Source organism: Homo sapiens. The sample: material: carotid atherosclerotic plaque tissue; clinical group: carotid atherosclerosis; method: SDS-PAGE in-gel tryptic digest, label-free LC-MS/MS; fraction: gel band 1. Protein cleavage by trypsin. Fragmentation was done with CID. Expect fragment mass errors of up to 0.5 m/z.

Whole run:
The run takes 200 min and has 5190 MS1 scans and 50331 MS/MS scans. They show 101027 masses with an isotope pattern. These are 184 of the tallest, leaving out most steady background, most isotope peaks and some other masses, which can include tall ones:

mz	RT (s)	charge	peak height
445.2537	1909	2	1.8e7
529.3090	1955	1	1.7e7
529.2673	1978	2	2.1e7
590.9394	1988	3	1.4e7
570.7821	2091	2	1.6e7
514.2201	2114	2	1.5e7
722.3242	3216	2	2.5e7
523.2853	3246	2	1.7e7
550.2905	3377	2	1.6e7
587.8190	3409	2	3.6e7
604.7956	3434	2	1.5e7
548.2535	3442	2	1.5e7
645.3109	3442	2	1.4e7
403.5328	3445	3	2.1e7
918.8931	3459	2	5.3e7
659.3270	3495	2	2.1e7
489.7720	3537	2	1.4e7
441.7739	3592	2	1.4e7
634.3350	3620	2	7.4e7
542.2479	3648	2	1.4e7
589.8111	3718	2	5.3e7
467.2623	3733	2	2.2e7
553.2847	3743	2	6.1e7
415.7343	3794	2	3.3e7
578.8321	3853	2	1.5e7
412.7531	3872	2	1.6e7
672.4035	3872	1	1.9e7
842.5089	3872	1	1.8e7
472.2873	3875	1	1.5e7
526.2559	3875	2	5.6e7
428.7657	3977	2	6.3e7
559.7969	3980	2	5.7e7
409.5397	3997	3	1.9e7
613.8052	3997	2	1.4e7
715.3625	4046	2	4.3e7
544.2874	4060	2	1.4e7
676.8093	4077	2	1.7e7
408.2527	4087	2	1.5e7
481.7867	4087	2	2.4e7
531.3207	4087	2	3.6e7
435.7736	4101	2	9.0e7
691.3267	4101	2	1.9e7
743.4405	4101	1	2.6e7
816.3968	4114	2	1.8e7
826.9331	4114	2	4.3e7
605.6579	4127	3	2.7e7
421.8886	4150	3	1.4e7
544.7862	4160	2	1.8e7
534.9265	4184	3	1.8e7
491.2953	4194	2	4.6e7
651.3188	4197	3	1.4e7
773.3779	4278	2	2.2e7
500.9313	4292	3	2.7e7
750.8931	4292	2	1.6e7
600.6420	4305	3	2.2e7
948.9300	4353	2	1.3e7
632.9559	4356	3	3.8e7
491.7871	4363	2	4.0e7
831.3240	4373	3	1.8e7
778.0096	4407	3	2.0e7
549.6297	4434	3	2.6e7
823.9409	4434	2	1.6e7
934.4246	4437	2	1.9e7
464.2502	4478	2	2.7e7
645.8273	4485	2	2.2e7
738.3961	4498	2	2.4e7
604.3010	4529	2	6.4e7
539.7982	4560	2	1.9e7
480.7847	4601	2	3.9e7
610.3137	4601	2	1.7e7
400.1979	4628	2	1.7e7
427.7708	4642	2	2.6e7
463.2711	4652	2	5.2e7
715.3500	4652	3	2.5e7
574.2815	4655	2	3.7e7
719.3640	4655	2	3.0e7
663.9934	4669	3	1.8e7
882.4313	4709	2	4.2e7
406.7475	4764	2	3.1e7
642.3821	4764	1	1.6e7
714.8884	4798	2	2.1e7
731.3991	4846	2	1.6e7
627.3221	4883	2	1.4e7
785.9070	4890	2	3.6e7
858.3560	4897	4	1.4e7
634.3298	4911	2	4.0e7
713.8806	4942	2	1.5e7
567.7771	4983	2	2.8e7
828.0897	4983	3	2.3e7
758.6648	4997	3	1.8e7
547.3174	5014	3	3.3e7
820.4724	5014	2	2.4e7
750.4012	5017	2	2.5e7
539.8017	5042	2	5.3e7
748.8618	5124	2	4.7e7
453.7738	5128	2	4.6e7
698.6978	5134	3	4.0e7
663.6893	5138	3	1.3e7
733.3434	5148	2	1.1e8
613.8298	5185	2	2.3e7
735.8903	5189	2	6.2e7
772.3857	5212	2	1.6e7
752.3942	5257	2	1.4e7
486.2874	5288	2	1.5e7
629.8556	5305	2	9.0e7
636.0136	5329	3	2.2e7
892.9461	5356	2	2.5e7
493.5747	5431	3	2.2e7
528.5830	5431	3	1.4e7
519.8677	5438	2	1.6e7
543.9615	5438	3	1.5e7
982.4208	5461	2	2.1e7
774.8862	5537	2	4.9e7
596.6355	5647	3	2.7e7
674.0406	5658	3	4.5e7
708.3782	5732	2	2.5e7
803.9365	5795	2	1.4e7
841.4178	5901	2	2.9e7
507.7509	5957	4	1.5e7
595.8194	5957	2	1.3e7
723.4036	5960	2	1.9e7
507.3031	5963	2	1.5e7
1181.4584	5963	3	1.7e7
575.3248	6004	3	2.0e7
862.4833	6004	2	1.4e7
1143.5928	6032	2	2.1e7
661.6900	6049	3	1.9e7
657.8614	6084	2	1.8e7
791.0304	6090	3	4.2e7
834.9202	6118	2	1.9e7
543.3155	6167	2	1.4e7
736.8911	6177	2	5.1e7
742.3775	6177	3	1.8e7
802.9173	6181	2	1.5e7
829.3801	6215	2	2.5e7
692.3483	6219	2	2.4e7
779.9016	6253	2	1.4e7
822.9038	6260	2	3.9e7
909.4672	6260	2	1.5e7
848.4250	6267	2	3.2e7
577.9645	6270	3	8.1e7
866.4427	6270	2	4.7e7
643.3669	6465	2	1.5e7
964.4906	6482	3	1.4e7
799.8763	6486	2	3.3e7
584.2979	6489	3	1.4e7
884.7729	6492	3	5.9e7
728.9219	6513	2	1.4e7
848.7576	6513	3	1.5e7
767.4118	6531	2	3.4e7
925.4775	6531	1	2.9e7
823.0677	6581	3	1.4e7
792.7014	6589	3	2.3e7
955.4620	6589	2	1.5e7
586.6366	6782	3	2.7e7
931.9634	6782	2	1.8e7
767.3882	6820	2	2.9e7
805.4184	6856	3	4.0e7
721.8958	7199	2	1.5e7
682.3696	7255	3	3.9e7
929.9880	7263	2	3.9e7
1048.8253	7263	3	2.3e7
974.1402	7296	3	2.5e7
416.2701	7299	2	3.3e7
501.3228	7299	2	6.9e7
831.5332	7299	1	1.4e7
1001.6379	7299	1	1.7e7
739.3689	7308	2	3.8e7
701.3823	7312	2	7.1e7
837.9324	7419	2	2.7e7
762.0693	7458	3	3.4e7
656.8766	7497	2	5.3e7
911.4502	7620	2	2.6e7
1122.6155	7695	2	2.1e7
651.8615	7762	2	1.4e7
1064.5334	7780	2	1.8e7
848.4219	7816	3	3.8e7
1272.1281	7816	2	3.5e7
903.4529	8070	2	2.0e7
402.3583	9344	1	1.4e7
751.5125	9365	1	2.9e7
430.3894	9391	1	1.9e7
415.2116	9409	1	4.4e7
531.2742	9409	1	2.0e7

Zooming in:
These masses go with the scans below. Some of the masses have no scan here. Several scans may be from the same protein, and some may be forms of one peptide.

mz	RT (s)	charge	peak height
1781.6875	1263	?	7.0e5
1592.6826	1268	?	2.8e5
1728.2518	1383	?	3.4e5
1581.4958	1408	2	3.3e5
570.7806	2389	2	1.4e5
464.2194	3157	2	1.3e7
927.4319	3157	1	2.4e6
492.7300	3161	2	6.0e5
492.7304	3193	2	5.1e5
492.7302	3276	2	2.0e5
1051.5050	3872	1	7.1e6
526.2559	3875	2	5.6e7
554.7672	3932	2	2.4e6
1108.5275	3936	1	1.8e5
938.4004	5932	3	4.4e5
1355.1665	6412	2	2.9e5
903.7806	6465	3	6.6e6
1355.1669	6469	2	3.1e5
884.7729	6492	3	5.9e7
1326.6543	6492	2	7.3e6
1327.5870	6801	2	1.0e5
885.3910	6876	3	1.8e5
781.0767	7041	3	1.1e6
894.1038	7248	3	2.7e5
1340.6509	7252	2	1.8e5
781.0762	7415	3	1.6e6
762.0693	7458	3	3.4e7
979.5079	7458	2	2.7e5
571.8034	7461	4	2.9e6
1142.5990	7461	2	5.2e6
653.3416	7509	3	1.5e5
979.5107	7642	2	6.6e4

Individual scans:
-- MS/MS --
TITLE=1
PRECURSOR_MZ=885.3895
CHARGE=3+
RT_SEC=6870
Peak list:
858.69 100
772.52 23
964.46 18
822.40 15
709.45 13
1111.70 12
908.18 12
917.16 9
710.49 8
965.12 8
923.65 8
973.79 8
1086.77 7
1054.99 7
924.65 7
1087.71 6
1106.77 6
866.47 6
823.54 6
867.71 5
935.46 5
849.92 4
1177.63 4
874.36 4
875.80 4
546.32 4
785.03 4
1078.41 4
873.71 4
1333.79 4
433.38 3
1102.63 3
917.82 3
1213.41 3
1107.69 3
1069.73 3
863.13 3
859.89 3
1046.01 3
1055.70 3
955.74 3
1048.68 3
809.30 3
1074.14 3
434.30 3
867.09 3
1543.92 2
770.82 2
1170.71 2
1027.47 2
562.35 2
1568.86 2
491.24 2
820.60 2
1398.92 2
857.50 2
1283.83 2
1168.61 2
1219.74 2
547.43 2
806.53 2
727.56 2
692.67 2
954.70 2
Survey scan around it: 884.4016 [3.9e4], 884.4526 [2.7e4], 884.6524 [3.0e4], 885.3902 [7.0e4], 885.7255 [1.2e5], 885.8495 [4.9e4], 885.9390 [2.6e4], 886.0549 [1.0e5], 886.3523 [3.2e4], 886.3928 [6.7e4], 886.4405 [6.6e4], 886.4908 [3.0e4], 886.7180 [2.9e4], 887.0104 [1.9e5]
Putative IDs:
* DC[Carbamidomethyl]SQAM[Oxidation]LN[Deamidated]GDTTSGLYTIYLNGDK | low, 40%
* DC[Carbamidomethyl]SQ[Deamidated]AM[Oxidation]LNGDTTSGLYTIYLNGDK | very low, 5%
* something unlisted | low, 55%
Annotation for the first candidate: 964.46: b18-H2O²⁺ or y18-H2O²⁺, 822.40: b7 or y7, 709.45: y6 or b6, 1111.70: b20²⁺, 908.18: b17-H2O²⁺ or y17-H2O²⁺, 917.16: y17²⁺ or b17²⁺, 923.65: y8, 1086.77: y9, 1087.71: y9 iso1, 866.47: b16²⁺, 546.32: y5, 785.03: b15²⁺, 433.38: y4, 562.35: b5, 1568.86: b15, 491.24: b4, 1168.61: b21²⁺

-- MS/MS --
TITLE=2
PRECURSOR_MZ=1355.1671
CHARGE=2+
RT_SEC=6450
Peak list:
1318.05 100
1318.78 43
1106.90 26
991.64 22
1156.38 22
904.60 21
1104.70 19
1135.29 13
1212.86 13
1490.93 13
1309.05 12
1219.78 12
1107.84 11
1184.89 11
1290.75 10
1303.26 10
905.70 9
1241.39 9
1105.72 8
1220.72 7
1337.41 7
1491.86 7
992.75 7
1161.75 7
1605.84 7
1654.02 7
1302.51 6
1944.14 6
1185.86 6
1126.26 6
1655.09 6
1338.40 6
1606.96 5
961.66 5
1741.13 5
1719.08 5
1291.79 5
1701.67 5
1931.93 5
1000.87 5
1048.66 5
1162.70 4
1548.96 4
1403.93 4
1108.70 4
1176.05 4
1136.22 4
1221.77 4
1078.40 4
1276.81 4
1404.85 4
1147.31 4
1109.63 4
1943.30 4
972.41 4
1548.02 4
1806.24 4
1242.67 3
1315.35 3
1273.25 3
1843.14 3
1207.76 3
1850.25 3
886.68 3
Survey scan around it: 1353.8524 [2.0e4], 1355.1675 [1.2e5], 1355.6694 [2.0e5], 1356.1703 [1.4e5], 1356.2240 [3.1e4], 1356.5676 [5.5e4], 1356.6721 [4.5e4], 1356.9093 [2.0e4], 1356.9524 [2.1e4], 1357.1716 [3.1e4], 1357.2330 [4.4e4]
Putative IDs:
* EVIVGPD[Carbamidomethyl]TTSYSLADLSPSTHYTAK | very low, 25%
* [Carbamidomethyl]-EVIVGPDTTSYSLADLSPSTHYTAK | very low, 25%
* E[Carbamidomethyl]VIVGPDTTSYSLADLSPSTHYTAK | very low, 20%
* something unlisted | very low, 30%
Annotation for the first candidate: 1106.90: y20²⁺, 991.64: y9, 904.60: y8, 1104.70: y10, 1135.29: y21²⁺, 1490.93: y14 or b14, 1219.78: y11 or b11, 1184.89: y22²⁺, 1290.75: y12, 905.70: y8 iso1, 1241.39: y23²⁺, 1105.72: y10 iso1, 992.75: y9 iso1, 1605.84: b15, 1654.02: y15, 1655.09: y15 iso1, 1606.96: b15 iso1, 1741.13: y16, 1719.08: b16, 1291.79: y12 iso1, 1403.93: y13, 1404.85: y13 iso1, 886.68: y8-H2O

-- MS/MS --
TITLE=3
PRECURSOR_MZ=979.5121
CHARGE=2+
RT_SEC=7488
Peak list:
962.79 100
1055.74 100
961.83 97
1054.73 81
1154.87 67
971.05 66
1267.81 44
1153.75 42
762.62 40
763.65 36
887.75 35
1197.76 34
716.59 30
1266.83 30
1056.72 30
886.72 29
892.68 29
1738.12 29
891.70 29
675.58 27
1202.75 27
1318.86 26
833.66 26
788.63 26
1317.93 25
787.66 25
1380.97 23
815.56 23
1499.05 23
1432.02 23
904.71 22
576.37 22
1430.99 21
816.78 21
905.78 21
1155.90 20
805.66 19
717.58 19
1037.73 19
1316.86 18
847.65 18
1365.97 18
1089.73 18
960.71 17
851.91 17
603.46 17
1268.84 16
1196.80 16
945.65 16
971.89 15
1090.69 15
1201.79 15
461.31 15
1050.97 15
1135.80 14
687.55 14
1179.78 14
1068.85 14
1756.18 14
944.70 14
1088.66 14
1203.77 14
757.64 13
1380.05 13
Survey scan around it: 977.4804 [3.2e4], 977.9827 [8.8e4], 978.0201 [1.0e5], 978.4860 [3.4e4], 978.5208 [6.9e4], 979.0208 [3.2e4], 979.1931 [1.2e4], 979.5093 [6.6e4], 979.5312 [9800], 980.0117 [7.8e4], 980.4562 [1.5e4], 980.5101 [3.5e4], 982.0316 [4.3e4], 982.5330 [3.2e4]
Putative IDs:
* ASVTGYLLVYESVD[Carbamidomethyl]GTVK | very low, 30%
* something unlisted | medium, 70%
Annotation: 1054.73: y9, 1153.75: y10, 762.62: y7, 1266.83: y11, 886.72: b9-H2O, 891.70: y8, 675.58: y6, 788.63: b8-NH3, 787.66: b8-H2O, 904.71: b9, 576.37: y5, 805.66: b8, 1196.80: b11, 1380.05: y12

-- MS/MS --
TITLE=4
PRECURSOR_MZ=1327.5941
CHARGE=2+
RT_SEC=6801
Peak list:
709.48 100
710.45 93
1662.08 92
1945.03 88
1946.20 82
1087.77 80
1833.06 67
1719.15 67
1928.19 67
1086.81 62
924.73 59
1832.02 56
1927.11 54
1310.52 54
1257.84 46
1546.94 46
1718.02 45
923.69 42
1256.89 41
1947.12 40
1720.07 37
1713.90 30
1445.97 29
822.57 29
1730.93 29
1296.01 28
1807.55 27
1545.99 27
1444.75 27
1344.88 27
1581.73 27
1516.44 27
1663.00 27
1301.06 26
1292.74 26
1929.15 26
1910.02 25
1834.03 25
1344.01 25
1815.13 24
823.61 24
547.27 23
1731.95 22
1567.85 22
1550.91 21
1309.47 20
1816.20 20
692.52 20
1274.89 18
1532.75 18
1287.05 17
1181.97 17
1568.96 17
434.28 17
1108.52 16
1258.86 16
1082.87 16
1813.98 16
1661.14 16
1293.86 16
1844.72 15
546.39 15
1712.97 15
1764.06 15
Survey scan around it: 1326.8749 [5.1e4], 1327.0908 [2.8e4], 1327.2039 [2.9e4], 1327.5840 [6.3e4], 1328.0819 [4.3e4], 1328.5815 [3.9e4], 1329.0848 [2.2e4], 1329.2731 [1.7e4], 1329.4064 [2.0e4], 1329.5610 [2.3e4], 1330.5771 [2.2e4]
Putative IDs:
* DC[Carbamidomethyl]SQAM[Oxidation]LNGDTTSGLYTIYLN[Deamidated]GDK | medium, 80%
* DC[Carbamidomethyl]SQAM[Oxidation]LNGDTTSGLYTIYLNGDK selected as M+1 | very low, 10%
Annotation for the first candidate: 709.48: b6, 1662.08: y15, 1945.03: b18, 1946.20: y18, 1087.77: y9, 1833.06: y17, 1719.15: y16, 1928.19: b18-H2O iso1, 924.73: y8, 1832.02: b17, 1927.11: b18-H2O, 1257.84: y11, 1546.94: y14, 1947.12: y18 iso1, 1720.07: y16 iso1, 1713.90: b16-NH3, 1445.97: y13, 822.57: b7, 1730.93: b16, 1344.88: y12, 1663.00: y15 iso1, 1292.74: b12-H2O, 1834.03: y17 iso1, 823.61: y7, 1731.95: b16 iso1, 1567.85: b15, 1550.91: b15-NH3, 692.52: b6-NH3 or y6-H2O, 1568.96: b15 iso1, 434.28: y4, 1108.52: b10, 1258.86: y11 iso1, 1082.87: y20²⁺, 1813.98: b17-H2O, 1293.86: b12-H2O iso1, 1712.97: b16-H2O

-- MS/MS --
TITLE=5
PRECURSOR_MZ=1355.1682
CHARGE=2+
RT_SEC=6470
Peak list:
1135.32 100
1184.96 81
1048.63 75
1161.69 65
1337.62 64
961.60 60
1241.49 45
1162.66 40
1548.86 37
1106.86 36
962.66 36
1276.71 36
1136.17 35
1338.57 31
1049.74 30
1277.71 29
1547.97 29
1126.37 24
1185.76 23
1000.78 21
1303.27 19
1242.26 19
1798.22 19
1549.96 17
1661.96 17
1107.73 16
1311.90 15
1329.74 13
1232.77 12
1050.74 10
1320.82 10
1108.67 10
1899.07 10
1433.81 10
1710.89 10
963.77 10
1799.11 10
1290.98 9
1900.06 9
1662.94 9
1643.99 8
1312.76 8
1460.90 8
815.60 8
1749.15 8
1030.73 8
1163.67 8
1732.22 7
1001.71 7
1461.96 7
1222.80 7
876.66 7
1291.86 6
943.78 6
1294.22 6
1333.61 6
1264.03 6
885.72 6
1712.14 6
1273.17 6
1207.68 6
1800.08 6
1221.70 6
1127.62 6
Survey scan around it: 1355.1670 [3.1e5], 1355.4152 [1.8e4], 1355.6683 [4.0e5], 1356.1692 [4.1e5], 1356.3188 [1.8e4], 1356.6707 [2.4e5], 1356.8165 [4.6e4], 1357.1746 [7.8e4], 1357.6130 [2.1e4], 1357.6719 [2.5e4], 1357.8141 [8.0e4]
Putative IDs:
* EVIVGPDTTSYSLADLSPSTH[Carbamidomethyl]YTAK | medium, 65%
* something unlisted | very low, 35%
Annotation: 1135.32: y21²⁺, 1184.96: y22²⁺, 1048.63: y9, 1161.69: y10, 961.60: y8, 1241.49: y23²⁺, 1548.86: b15, 1106.86: y20²⁺, 962.66: y8 iso1, 1276.71: y11, 1049.74: y9 iso1, 1277.71: y11 iso1, 1547.97: y14, 1126.37: y21-H2O²⁺, 1000.78: y18²⁺, 1549.96: b15 iso1, 1661.96: b16, 1329.74: y12-H2O, 1899.07: y17, 1433.81: b14, 1710.89: y15, 1290.98: y24²⁺, 1900.06: y17 iso1, 1662.94: b16 iso1, 1643.99: b16-H2O, 1460.90: y13, 1749.15: b17, 1030.73: y9-H2O, 1461.96: y13 iso1, 1221.70: a12

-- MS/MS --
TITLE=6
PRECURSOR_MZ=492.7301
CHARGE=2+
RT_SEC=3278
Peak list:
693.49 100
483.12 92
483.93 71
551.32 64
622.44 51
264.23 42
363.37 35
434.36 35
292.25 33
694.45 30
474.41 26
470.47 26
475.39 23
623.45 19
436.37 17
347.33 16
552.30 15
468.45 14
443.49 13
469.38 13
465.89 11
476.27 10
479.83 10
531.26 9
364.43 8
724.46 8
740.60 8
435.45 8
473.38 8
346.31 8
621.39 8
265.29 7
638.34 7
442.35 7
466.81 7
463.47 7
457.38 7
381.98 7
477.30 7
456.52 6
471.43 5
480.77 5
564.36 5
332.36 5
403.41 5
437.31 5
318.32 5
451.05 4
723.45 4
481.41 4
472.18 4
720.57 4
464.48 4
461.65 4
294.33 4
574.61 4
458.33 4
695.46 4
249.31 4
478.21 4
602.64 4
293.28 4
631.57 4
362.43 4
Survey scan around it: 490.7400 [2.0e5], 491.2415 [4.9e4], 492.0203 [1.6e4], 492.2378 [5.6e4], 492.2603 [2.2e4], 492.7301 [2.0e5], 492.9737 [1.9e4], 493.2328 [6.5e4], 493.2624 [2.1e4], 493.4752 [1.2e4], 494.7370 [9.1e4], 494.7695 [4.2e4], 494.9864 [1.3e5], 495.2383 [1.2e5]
Putative IDs:
* [Carbamidomethyl]-AYAAGFGDR | low, 60%
* something unlisted | low, 40%
Annotation: 693.49: y7, 551.32: y5, 622.44: y6, 264.23: a2, 363.37: b3, 434.36: b4, 292.25: b2, 694.45: y7 iso1, 623.45: y6 iso1, 347.33: y3, 552.30: y5 iso1, 364.43: b3 iso1, 435.45: b4 iso1, 473.38: b5-H2O, 638.34: b6, 695.46: b7

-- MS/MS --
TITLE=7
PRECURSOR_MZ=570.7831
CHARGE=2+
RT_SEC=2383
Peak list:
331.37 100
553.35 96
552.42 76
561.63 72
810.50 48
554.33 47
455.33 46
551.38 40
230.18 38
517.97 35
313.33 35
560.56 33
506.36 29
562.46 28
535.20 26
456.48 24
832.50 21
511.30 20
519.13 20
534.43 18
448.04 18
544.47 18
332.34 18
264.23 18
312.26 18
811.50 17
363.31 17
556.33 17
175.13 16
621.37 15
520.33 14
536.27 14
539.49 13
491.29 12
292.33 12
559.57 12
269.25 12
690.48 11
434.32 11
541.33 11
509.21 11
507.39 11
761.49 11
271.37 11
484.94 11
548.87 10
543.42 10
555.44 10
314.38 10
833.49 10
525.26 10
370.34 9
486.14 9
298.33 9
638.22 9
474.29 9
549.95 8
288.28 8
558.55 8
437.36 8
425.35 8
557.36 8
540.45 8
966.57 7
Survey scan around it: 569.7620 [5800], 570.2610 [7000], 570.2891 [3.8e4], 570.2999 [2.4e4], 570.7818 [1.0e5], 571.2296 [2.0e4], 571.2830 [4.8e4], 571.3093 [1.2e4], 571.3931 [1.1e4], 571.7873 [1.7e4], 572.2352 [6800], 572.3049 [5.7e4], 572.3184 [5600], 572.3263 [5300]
Putative IDs:
* [Carbamidomethyl]-AYAAGFGDRR | low, 60%
* something unlisted | low, 40%
Annotation: 331.37: y2, 561.63: precursor-H2O²⁺, 810.50: b8, 313.33: y2-H2O, 264.23: a2, 811.50: b8 iso1, 363.31: b3, 175.13: y1, 491.29: b5, 292.33: b2, 434.32: b4, 638.22: b6, 425.35: y8²⁺, 966.57: b9

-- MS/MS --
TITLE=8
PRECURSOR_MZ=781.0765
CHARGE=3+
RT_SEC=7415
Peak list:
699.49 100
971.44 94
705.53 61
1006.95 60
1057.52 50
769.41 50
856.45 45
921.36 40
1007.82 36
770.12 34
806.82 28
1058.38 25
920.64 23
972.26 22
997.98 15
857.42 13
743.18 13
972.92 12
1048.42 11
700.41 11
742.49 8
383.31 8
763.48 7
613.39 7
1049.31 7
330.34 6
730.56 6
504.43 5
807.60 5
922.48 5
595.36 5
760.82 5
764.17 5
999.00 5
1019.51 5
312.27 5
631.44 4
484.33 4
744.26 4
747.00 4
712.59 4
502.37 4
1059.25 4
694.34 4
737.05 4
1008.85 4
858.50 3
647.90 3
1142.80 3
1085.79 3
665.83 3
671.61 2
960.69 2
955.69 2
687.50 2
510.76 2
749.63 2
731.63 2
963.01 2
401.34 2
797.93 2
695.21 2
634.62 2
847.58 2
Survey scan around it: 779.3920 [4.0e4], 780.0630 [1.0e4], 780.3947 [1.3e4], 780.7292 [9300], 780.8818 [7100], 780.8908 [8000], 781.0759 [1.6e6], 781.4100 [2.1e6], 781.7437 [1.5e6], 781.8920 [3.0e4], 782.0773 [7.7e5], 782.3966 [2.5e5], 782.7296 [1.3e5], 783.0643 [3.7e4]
Putative IDs:
* DLTATEVQSE[Carbamidomethyl]TALLTWRPPR | very low, 30%
* something unlisted | medium, 70%
Annotation: 971.44: y16²⁺, 705.53: y18³⁺, 1006.95: y17²⁺, 1057.52: y18²⁺, 856.45: y14²⁺, 806.82: y13²⁺ or b15-H2O²⁺, 920.64: y15²⁺, 997.98: y17-NH3²⁺ or y17-H2O²⁺, 1048.42: y18-H2O²⁺ or y18-NH3²⁺, 742.49: y12²⁺, 330.34: b3, 631.44: b6, 484.33: b5-H2O, 502.37: b5, 694.34: y5-NH3, 401.34: b4, 695.21: y5-NH3 iso1

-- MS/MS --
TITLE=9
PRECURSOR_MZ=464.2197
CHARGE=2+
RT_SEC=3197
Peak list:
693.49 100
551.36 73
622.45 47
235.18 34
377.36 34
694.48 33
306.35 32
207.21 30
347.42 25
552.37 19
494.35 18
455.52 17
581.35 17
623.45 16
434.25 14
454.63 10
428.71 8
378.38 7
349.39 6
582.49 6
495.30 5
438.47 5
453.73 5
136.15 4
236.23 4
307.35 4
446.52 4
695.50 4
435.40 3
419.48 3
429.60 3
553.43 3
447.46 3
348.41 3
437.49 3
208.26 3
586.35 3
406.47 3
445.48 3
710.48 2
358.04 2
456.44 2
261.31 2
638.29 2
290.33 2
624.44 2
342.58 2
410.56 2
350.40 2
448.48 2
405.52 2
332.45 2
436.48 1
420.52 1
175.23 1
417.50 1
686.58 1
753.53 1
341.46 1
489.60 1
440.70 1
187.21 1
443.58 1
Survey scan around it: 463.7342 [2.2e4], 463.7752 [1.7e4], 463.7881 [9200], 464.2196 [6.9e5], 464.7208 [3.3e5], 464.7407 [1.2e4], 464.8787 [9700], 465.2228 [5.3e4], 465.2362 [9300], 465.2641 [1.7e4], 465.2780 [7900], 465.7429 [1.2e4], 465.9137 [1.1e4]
Putative IDs:
* AYAAGFGDR | high, 99%
Annotation: 693.49: y7, 551.36: y5, 622.45: y6, 235.18: b2, 377.36: b4, 694.48: y7 iso1, 306.35: b3, 207.21: a2, 347.42: y3 or y7²⁺, 552.37: y5 iso1, 494.35: y4, 455.52: precursor-H2O²⁺, 581.35: b6, 623.45: y6 iso1, 434.25: b5, 378.38: b4 iso1, 349.39: a4, 582.49: b6 iso1, 495.30: y4 iso1, 136.15: Imm-Y, 435.40: b5 iso1

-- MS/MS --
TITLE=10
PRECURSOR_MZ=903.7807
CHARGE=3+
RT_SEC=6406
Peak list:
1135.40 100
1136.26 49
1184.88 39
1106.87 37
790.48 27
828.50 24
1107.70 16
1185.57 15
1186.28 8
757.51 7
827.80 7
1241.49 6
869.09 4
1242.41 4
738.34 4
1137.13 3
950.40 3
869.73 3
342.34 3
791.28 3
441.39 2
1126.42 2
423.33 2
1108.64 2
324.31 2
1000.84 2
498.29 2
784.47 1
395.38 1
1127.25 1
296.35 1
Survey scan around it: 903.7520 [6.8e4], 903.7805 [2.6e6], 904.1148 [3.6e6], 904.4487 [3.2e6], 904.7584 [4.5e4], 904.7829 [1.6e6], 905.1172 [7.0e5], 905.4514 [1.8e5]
Putative IDs:
* EVIVGPDTTSYSLADLSPSTH[Carbamidomethyl]YTAK | very low, 15%
* EVIVGPDTTSYSLAD[Carbamidomethyl]LSPSTHYTAK | very low, 15%
* EVIVGPD[Carbamidomethyl]TTSYSLADLSPSTHYTAK | very low, 5%
* something unlisted | medium, 65%
Annotation for the first candidate: 1135.40: y21²⁺, 1184.88: y22²⁺, 1106.87: y20²⁺, 790.48: y22³⁺, 827.80: y23³⁺, 1241.49: y23²⁺, 738.34: y20³⁺, 950.40: y17²⁺, 342.34: b3, 441.39: b4, 498.29: b5

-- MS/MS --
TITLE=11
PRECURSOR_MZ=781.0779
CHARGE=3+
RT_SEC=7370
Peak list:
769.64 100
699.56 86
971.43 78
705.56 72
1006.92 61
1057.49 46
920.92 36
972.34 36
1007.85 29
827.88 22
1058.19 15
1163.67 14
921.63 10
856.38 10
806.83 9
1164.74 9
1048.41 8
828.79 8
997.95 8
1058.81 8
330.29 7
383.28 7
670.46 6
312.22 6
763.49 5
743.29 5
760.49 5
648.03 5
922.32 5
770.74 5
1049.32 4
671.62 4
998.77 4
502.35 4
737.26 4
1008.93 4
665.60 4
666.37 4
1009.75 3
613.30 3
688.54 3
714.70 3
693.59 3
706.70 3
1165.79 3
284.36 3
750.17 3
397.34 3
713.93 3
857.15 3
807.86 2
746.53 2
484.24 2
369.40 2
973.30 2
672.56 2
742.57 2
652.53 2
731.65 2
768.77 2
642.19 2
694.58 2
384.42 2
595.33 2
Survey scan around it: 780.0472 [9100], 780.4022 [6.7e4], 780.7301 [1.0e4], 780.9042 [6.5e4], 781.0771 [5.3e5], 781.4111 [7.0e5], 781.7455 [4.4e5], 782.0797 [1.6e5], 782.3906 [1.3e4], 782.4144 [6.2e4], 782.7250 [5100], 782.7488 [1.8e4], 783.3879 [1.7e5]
Putative IDs: unknown

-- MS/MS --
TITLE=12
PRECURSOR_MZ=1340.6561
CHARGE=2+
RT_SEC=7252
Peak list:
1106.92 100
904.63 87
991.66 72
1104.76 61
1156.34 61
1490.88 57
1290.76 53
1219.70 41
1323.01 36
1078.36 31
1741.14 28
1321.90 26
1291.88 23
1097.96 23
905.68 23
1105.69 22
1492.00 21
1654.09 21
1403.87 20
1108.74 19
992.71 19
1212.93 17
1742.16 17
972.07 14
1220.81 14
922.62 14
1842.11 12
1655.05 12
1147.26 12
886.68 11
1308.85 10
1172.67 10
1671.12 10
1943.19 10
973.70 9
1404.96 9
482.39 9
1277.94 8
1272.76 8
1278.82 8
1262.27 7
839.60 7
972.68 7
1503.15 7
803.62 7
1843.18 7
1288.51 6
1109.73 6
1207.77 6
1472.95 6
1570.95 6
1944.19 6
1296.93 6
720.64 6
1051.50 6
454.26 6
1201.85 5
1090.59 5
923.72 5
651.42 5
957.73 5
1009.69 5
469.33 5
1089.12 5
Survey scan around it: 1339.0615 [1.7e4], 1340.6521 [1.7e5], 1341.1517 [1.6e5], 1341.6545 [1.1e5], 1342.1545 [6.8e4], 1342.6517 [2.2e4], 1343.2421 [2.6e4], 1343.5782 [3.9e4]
Putative IDs:
* [Formyl]-EVIVGPDTTSYSLADLSPSTHYTAK | fairly high, 85%
* something unlisted | very low, 15%
Annotation: 1106.92: y21²⁺, 904.63: y8, 991.66: y9, 1104.76: y10, 1156.34: y22²⁺, 1490.88: y14, 1290.76: y12, 1219.70: y11, 1078.36: y20²⁺, 1741.14: y16, 1291.88: y12 iso1, 905.68: y8 iso1, 1105.69: y10 iso1, 1492.00: y14 iso1, 1654.09: y15, 1403.87: y13, 992.71: y9 iso1, 1212.93: y23²⁺, 1742.16: y16 iso1, 972.07: y18²⁺, 1220.81: y11 iso1, 922.62: b9-H2O, 1842.11: y17, 1655.05: y15 iso1, 1147.26: y22-H2O²⁺, 886.68: y8-H2O, 1172.67: b11-H2O, 1943.19: y18, 973.70: y9-H2O, 1404.96: y13 iso1, 482.39: y4, 1272.76: y12-H2O, 1262.27: y24²⁺, 839.60: b8, 1843.18: y17 iso1, 1472.95: y14-H2O, 1944.19: y18 iso1, 1201.85: y11-H2O, 923.72: b9-H2O iso1, 1009.69: b10-H2O, 469.33: b4

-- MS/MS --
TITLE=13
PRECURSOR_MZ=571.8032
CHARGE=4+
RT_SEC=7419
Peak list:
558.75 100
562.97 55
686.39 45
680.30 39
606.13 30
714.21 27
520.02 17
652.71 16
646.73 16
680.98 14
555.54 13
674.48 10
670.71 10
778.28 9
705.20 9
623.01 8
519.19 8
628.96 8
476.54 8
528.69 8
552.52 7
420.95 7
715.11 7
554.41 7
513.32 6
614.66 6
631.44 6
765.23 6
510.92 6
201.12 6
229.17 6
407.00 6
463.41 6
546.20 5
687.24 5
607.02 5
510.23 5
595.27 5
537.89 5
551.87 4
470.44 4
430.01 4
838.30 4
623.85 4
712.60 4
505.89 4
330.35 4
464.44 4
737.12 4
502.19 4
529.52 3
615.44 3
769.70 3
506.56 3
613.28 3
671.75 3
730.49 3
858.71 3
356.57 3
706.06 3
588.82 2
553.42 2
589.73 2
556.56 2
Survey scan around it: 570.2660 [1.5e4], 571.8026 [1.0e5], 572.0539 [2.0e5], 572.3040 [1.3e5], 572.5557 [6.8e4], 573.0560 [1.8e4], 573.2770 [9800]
Putative IDs:
* DLTATEVQSETALLTWRPPR | high, 99%
Annotation: 686.39: y18³⁺, 680.30: b13²⁺, 606.13: y10²⁺, 714.21: y12²⁺, 520.02: y8²⁺, 652.71: y17³⁺, 555.54: y9²⁺, 670.71: y11²⁺, 778.28: y13²⁺ or b15-H2O²⁺, 705.20: y12-H2O²⁺ or y12-NH3²⁺, 519.19: y13³⁺, 631.44: b6, 229.17: b2, 502.19: b5, 730.49: b7

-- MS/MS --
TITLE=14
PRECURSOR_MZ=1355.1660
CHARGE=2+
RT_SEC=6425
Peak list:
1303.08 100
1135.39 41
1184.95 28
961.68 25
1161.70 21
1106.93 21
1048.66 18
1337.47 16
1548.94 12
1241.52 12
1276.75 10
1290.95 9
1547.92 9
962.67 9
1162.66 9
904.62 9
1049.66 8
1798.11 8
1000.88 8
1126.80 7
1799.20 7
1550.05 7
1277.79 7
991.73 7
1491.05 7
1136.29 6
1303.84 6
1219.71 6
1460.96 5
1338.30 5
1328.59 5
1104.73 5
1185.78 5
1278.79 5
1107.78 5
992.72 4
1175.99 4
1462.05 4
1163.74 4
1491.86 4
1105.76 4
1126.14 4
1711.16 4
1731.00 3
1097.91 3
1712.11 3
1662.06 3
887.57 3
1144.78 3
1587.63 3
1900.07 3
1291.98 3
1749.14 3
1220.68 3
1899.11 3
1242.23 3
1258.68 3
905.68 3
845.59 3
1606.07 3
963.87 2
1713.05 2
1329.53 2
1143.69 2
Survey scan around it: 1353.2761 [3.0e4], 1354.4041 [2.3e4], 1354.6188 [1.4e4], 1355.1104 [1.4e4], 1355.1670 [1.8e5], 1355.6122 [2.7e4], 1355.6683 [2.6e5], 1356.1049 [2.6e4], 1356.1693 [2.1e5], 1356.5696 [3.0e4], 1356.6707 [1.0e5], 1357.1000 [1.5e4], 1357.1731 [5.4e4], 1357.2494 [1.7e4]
Putative IDs:
* EVIVGPDTTSYSLADLSPSTH[Carbamidomethyl]YTAK | medium, 65%
* something unlisted | very low, 35%
Annotation: 1135.39: y21²⁺, 1184.95: y22²⁺, 961.68: y8, 1161.70: y10, 1106.93: y20²⁺, 1048.66: y9, 1548.94: b15, 1241.52: y23²⁺, 1276.75: y11, 1290.95: y24²⁺, 1547.92: y14, 962.67: y8 iso1, 1162.66: b11, 1049.66: y9 iso1, 1798.11: y16, 1799.20: y16 iso1, 1550.05: b15 iso1, 1277.79: y11 iso1, 1460.96: y13, 1462.05: y13 iso1, 1163.74: b11 iso1, 1731.00: b17-H2O, 1662.06: b16, 1900.07: y17 iso1, 1749.14: b17, 1899.11: y17, 1258.68: y11-H2O, 1143.69: y10-H2O

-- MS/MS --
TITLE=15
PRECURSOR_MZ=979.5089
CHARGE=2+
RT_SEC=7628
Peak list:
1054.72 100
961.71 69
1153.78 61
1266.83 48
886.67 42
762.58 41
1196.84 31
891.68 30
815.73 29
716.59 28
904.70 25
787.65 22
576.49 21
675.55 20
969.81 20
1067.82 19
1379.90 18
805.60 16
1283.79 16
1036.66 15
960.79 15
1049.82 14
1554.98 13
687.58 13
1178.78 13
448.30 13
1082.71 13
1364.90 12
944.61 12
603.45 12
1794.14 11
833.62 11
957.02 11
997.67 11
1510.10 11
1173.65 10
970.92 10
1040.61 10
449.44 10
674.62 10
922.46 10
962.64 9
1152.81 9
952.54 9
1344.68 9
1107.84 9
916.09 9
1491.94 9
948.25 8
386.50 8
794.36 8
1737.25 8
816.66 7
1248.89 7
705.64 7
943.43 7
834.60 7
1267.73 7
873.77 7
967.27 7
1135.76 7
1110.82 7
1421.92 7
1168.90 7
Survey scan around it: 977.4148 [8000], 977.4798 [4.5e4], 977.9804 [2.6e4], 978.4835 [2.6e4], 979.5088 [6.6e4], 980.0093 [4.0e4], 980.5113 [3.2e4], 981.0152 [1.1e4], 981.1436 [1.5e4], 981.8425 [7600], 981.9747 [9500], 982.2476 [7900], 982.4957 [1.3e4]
Putative IDs:
* ASVTGYLLVYESVD[Carbamidomethyl]GTVK | medium, 75%
* something unlisted | very low, 25%
Annotation: 1054.72: y9, 1153.78: y10, 1266.83: y11, 886.67: b9-H2O, 762.58: y7, 1196.84: b11, 891.68: y8, 904.70: b9, 787.65: b8-H2O, 576.49: y5, 675.55: y6, 1067.82: b10, 1379.90: y12, 805.60: b8, 1283.79: b12, 1036.66: y9-H2O, 1049.82: b10-H2O, 1554.98: b14, 1178.78: b11-H2O, 1364.90: b13-H2O, 1794.14: b17-H2O, 674.62: b7-H2O, 386.50: y4-H2O, 1248.89: y11-H2O, 1267.73: y11 iso1, 1135.76: y10-H2O, 1168.90: a11

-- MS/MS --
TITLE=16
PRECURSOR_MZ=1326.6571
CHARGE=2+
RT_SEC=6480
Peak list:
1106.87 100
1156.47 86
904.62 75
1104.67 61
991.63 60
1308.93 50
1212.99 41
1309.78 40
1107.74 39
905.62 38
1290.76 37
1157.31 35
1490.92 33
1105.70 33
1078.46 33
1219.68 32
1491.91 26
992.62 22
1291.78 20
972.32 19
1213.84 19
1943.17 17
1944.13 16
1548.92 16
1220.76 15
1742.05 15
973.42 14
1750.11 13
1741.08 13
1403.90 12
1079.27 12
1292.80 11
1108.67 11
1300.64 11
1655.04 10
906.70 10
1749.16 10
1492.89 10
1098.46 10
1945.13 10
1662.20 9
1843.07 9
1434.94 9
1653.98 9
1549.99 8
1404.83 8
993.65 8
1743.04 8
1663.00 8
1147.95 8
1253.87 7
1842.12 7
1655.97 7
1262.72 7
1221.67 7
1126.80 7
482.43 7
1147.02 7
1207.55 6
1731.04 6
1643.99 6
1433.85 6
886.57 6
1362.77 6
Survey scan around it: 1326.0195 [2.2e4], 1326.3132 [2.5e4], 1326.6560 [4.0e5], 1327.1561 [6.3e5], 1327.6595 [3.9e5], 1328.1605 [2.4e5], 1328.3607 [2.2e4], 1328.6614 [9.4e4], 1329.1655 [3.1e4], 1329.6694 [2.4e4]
Relative to scan 12, the neutral mass is about 28.00 Da lighter. Recurring here: that scan's y16, y17, y18, y18²⁺, y20²⁺, y21²⁺, y22²⁺ and y23²⁺.
Putative IDs:
* EVIVGPDTTSYSLADLSPSTHYTAK | high, 99%
Annotation: 1106.87: y21²⁺, 1156.47: y22²⁺, 904.62: y8, 1104.67: y10, 991.63: y9, 1212.99: y23²⁺, 905.62: y8 iso1, 1290.76: y12, 1490.92: y14, 1105.70: y10 iso1, 1078.46: y20²⁺, 1219.68: y11, 1491.91: y14 iso1, 992.62: y9 iso1, 1291.78: y12 iso1, 972.32: y18²⁺, 1943.17: y18, 1944.13: y18 iso1, 1548.92: b15, 1220.76: y11 iso1, 1742.05: y16 iso1, 1741.08: y16, 1403.90: y13, 1655.04: y15 iso1, 1843.07: y17 iso1, 1653.98: y15, 1549.99: b15 iso1, 1404.83: y13 iso1, 1842.12: y17, 482.43: y4, 1731.04: b17-H2O, 1643.99: b16-H2O, 1433.85: b14, 886.57: y8-H2O, 1362.77: b13

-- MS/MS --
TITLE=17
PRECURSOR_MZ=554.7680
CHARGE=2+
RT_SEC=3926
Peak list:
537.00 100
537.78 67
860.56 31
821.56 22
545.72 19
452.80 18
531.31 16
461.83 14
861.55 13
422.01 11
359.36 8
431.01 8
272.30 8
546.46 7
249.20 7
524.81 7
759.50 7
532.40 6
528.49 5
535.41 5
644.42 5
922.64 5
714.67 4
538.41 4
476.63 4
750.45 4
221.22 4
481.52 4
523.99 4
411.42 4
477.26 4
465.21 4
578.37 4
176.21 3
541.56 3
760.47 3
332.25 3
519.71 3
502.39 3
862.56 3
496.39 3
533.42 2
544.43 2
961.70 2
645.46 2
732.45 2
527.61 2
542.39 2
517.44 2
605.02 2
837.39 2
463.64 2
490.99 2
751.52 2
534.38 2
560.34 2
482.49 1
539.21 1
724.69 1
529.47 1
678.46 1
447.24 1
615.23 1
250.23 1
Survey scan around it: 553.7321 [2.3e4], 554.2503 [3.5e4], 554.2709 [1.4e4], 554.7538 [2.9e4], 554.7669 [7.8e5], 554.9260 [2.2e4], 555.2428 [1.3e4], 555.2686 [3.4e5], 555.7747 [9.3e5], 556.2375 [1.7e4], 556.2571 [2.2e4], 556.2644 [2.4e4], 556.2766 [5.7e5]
Putative IDs:
* FTTDLD[Carbamidomethyl]SPR | fairly high, 90%
Annotation: 860.56: y7, 545.72: precursor-H2O²⁺, 531.31: y4, 861.55: y7 iso1, 422.01: y7-H2O²⁺, 359.36: y3, 431.01: y7²⁺, 272.30: y2, 249.20: b2, 759.50: y6, 532.40: y4 iso1, 644.42: y5, 750.45: b6, 221.22: a2, 481.52: y8²⁺, 465.21: b4, 578.37: b5, 760.47: y6 iso1, 332.25: b3-H2O, 645.46: y5 iso1, 751.52: b6 iso1

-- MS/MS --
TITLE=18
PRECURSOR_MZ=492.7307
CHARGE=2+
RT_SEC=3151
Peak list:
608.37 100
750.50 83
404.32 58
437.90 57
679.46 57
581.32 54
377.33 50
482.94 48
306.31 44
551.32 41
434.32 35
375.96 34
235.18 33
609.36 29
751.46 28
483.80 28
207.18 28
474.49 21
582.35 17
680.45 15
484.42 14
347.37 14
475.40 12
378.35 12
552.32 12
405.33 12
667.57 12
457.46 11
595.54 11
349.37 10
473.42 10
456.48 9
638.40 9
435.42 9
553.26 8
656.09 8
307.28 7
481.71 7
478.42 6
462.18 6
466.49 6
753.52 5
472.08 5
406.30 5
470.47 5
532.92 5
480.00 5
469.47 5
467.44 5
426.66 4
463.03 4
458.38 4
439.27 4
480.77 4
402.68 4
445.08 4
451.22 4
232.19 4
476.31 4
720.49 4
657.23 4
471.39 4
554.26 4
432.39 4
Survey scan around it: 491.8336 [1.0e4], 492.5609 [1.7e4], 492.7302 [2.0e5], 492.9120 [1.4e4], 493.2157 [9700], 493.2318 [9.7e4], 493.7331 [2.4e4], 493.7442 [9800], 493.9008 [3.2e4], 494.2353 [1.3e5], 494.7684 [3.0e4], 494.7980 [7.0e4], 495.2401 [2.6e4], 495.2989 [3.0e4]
Putative IDs: unknown

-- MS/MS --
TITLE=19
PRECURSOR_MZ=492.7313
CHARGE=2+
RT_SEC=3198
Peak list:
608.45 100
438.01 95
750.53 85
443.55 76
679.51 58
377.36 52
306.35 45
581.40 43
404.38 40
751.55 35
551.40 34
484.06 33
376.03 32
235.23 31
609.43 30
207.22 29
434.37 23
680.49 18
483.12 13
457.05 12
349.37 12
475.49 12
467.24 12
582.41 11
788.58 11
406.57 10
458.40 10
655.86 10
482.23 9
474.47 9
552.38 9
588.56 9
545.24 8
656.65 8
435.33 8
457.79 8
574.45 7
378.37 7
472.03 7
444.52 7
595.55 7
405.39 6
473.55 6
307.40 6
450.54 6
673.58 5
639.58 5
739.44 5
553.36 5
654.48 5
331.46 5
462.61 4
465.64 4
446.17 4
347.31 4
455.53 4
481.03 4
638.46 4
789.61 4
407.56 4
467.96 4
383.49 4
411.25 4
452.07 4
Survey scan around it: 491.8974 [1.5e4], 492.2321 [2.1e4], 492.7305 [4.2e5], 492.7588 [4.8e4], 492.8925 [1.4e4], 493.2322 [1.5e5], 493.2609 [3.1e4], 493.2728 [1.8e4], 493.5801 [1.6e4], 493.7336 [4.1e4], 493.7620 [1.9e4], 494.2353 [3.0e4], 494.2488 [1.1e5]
Compared with scan 9, this peptide measures about 57.02 Da heavier. Recurring here: scan 9's b2, b3, b4, b5 and b6. Moved by the same mass: that scan's y4 to 551.40, y5 to 608.45, y6 to 679.51, y7 to 750.53.
Putative IDs:
* AYAAGFGD[Carbamidomethyl]R | medium, 75%
* something unlisted | very low, 25%
Annotation: 608.45: y5, 750.53: y7, 679.51: y6, 377.36: b4, 306.35: b3, 581.40: b6, 404.38: y3, 751.55: y7 iso1, 551.40: y4, 484.06: precursor-H2O²⁺, 376.03: y7²⁺, 235.23: b2, 609.43: y5 iso1, 207.22: a2, 434.37: b5, 680.49: y6 iso1, 349.37: a4, 582.41: b6 iso1, 552.38: y4 iso1, 435.33: b5 iso1, 378.37: b4 iso1, 405.39: y3 iso1, 347.31: y2, 638.46: b7

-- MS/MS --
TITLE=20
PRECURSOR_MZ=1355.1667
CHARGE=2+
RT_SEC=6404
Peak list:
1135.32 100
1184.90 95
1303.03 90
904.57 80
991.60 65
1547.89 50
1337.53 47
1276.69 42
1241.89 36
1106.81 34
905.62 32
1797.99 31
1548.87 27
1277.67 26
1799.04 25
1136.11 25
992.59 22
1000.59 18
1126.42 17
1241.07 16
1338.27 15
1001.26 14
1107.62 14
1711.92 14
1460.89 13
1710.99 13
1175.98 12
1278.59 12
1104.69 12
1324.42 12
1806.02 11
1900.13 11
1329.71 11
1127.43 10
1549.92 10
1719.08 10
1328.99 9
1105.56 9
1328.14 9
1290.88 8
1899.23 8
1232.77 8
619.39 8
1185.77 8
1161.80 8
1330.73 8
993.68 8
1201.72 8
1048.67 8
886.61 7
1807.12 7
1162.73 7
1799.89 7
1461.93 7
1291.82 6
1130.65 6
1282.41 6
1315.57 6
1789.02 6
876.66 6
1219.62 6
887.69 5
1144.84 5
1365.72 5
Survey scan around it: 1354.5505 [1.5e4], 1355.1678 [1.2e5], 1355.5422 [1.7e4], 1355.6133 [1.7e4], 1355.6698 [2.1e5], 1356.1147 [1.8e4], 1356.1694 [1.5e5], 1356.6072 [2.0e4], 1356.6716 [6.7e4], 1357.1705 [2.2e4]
Compared with scan 16, this peptide measures about 57.02 Da heavier. Recurring here: scan 16's y8, y9 and y10. Moved by the same mass: scan 16's y11 to 1276.69, y13 to 1460.89, y14 to 1547.89, y15 to 1710.99, y16 to 1797.99.
Putative IDs:
* EVIVGPDTTSYSLAD[Carbamidomethyl]LSPSTHYTAK | medium, 65%
* something unlisted | very low, 35%
Annotation: 1135.32: y21²⁺, 1184.90: y22²⁺, 904.57: y8, 991.60: y9, 1547.89: y14, 1276.69: y11, 1106.81: y20²⁺, 905.62: y8 iso1, 1797.99: y16, 1548.87: y14 iso1, 1277.67: y11 iso1, 1799.04: y16 iso1, 992.59: y9 iso1, 1000.59: y18²⁺, 1241.07: y23²⁺, 1711.92: y15 iso1, 1460.89: y13, 1710.99: y15, 1104.69: y10, 1806.02: b17, 1329.71: y12-H2O, 1719.08: b16, 1105.56: y10 iso1, 1290.88: y24²⁺, 619.39: y5, 886.61: y8-H2O, 1807.12: b17 iso1, 1461.93: y13 iso1, 1789.02: b17-NH3, 1144.84: b11-H2O

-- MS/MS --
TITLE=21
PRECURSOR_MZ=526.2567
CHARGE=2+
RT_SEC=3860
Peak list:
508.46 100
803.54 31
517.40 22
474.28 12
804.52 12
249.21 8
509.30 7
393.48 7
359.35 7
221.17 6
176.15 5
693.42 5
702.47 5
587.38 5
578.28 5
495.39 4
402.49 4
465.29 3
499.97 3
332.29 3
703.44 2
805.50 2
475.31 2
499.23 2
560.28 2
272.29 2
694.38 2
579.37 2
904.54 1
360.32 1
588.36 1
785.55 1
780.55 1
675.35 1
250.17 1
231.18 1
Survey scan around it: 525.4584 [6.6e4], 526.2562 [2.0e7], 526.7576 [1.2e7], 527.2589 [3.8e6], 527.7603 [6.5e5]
Compared with scan 17, the neutral mass is about 57.02 Da lighter. The peaks in common include scan 17's b2, b4, b5, y2 and y3. Shifted by that mass: scan 17's b6 to 693.42, y4 to 474.28, y5 to 587.38, y6 to 702.47, y7 to 803.54.
Putative IDs:
* FTTDLDSPR | high, 99%
Annotation: 803.54: y7, 517.40: precursor-H2O²⁺, 474.28: y4, 804.52: y7 iso1, 249.21: b2, 359.35: y3, 221.17: a2, 693.42: b6, 702.47: y6, 587.38: y5, 578.28: b5, 402.49: y7²⁺, 465.29: b4, 332.29: b3-H2O, 703.44: y6 iso1, 475.31: y4 iso1, 560.28: b5-H2O, 272.29: y2, 694.38: b6 iso1, 579.37: b5 iso1, 360.32: y3 iso1, 588.36: y5 iso1, 675.35: b6-H2O, 231.18: b2-H2O

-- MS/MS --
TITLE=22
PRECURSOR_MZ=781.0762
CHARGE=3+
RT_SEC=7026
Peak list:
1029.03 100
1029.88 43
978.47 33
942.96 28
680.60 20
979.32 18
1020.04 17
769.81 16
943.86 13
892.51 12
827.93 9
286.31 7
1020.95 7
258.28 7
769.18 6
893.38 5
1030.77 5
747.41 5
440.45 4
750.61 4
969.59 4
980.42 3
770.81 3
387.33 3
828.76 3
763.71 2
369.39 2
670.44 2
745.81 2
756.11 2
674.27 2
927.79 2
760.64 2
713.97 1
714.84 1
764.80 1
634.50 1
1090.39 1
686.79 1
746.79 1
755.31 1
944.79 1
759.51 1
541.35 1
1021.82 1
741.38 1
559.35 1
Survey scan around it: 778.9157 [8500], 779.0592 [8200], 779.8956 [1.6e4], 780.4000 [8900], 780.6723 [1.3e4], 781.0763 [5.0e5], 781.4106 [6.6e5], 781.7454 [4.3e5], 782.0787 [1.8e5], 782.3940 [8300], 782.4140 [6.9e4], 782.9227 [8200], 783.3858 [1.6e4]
Putative IDs:
* D[Carbamidomethyl]LTATEVQSETALLTWRPPR | very low, 25%
* [Carbamidomethyl]-DLTATEVQSETALLTWRPPR | very low, 15%
* something unlisted | low, 60%
Annotation for the first candidate: 1029.03: y18²⁺, 978.47: y17²⁺, 942.96: y16²⁺, 827.93: y14²⁺, 286.31: b2, 258.28: a2, 387.33: b3

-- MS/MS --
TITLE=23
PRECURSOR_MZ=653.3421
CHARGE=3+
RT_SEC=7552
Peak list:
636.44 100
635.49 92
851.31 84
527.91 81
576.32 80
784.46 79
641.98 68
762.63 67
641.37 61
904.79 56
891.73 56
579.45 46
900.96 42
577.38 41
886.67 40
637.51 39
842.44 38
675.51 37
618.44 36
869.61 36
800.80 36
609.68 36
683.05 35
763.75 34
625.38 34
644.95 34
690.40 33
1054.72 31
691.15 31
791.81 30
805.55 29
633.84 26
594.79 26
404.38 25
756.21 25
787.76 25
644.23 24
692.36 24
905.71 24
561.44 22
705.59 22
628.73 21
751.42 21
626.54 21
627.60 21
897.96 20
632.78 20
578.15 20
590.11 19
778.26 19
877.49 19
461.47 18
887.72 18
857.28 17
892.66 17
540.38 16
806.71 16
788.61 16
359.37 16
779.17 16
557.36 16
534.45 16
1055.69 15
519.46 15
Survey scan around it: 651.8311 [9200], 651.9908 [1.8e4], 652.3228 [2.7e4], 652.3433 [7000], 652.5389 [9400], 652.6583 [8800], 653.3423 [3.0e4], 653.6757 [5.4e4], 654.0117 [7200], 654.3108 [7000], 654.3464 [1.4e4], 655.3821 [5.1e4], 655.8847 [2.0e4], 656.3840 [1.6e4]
Putative IDs:
* ASVTGYLLVYESVD[Carbamidomethyl]GTVK | low, 60%
* ASVTGYLLVYE[Carbamidomethyl]SVDGTVK | very low, 10%
* something unlisted | very low, 30%
Annotation for the first candidate: 851.31: y15²⁺, 527.91: y9²⁺, 576.32: y5, 762.63: y7, 904.79: b9, 891.73: y8, 579.45: b6, 900.96: y16²⁺, 577.38: y5 iso1, 675.51: y6, 800.80: y14²⁺, 763.75: y7 iso1, 690.40: y12²⁺, 1054.72: y9, 805.55: b8, 404.38: y4, 905.71: b9 iso1, 561.44: b6-H2O, 590.11: b11-H2O²⁺, 778.26: b14²⁺, 857.28: b16²⁺, 892.66: y8 iso1, 359.37: b4, 534.45: b10²⁺, 1055.69: y9 iso1

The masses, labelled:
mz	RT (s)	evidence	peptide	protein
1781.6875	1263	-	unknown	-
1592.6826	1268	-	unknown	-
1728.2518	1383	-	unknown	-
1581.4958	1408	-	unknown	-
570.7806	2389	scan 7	[Carbamidomethyl]-AYAAGFGDRR (uncertain)	TNC, if the peptide is right
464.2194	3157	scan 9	AYAAGFGDR	TNC
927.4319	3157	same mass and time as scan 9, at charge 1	AYAAGFGDR	TNC
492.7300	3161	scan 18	unknown	-
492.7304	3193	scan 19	AYAAGFGD[Carbamidomethyl]R (uncertain)	TNC, if the peptide is right
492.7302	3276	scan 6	[Carbamidomethyl]-AYAAGFGDR (uncertain)	TNC, if the peptide is right
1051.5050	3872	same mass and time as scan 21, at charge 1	FTTDLDSPR	TNC
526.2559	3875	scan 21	FTTDLDSPR	TNC
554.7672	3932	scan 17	FTTDLD[Carbamidomethyl]SPR	TNC
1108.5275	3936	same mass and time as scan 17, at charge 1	FTTDLD[Carbamidomethyl]SPR	TNC
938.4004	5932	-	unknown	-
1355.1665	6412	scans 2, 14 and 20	EVIVGPDTTSYSLAD[Carbamidomethyl]LSPSTHYTAK (uncertain)	TNC, if the peptide is right
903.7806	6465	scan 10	EVIVGPDTTSYSLADLSPSTH[Carbamidomethyl]YTAK (only a guess)	TNC, if the peptide is right
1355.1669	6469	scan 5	EVIVGPDTTSYSLADLSPSTH[Carbamidomethyl]YTAK (uncertain)	TNC, if the peptide is right
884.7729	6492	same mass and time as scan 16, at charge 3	EVIVGPDTTSYSLADLSPSTHYTAK	TNC
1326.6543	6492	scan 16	EVIVGPDTTSYSLADLSPSTHYTAK	TNC
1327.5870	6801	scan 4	DC[Carbamidomethyl]SQAM[Oxidation]LNGDTTSGLYTIYLN[Deamidated]GDK (uncertain)	TNC
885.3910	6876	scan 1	DC[Carbamidomethyl]SQAM[Oxidation]LN[Deamidated]GDTTSGLYTIYLNGDK (only a guess)	TNC, if the peptide is right
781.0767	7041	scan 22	D[Carbamidomethyl]LTATEVQSETALLTWRPPR (only a guess)	TNC, if the peptide is right
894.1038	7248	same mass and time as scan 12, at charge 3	[Formyl]-EVIVGPDTTSYSLADLSPSTHYTAK	TNC
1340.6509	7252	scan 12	[Formyl]-EVIVGPDTTSYSLADLSPSTHYTAK	TNC
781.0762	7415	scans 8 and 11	DLTATEVQSE[Carbamidomethyl]TALLTWRPPR (only a guess)	TNC, if the peptide is right
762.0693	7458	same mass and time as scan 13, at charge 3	DLTATEVQSETALLTWRPPR	TNC
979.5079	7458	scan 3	ASVTGYLLVYESVD[Carbamidomethyl]GTVK (only a guess)	TNC, if the peptide is right
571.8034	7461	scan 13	DLTATEVQSETALLTWRPPR	TNC
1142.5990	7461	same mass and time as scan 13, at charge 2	DLTATEVQSETALLTWRPPR	TNC
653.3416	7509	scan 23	ASVTGYLLVYESVD[Carbamidomethyl]GTVK (uncertain)	TNC, if the peptide is right
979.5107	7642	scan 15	ASVTGYLLVYESVD[Carbamidomethyl]GTVK (uncertain)	TNC, if the peptide is right

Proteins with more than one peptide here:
- Scans 4, 9, 12, 13, 16, 17 and 21: 5 peptides of Tenascin (TNC, P24821). These scans cover residues 1883-1911, 1930-1954, 1983-2006 and 2042-2050 of its 2201 residues. Scans 1, 2, 3, 5, 6, 7, 8, 10, 14, 15, 19, 20, 22 and 23 may belong here too.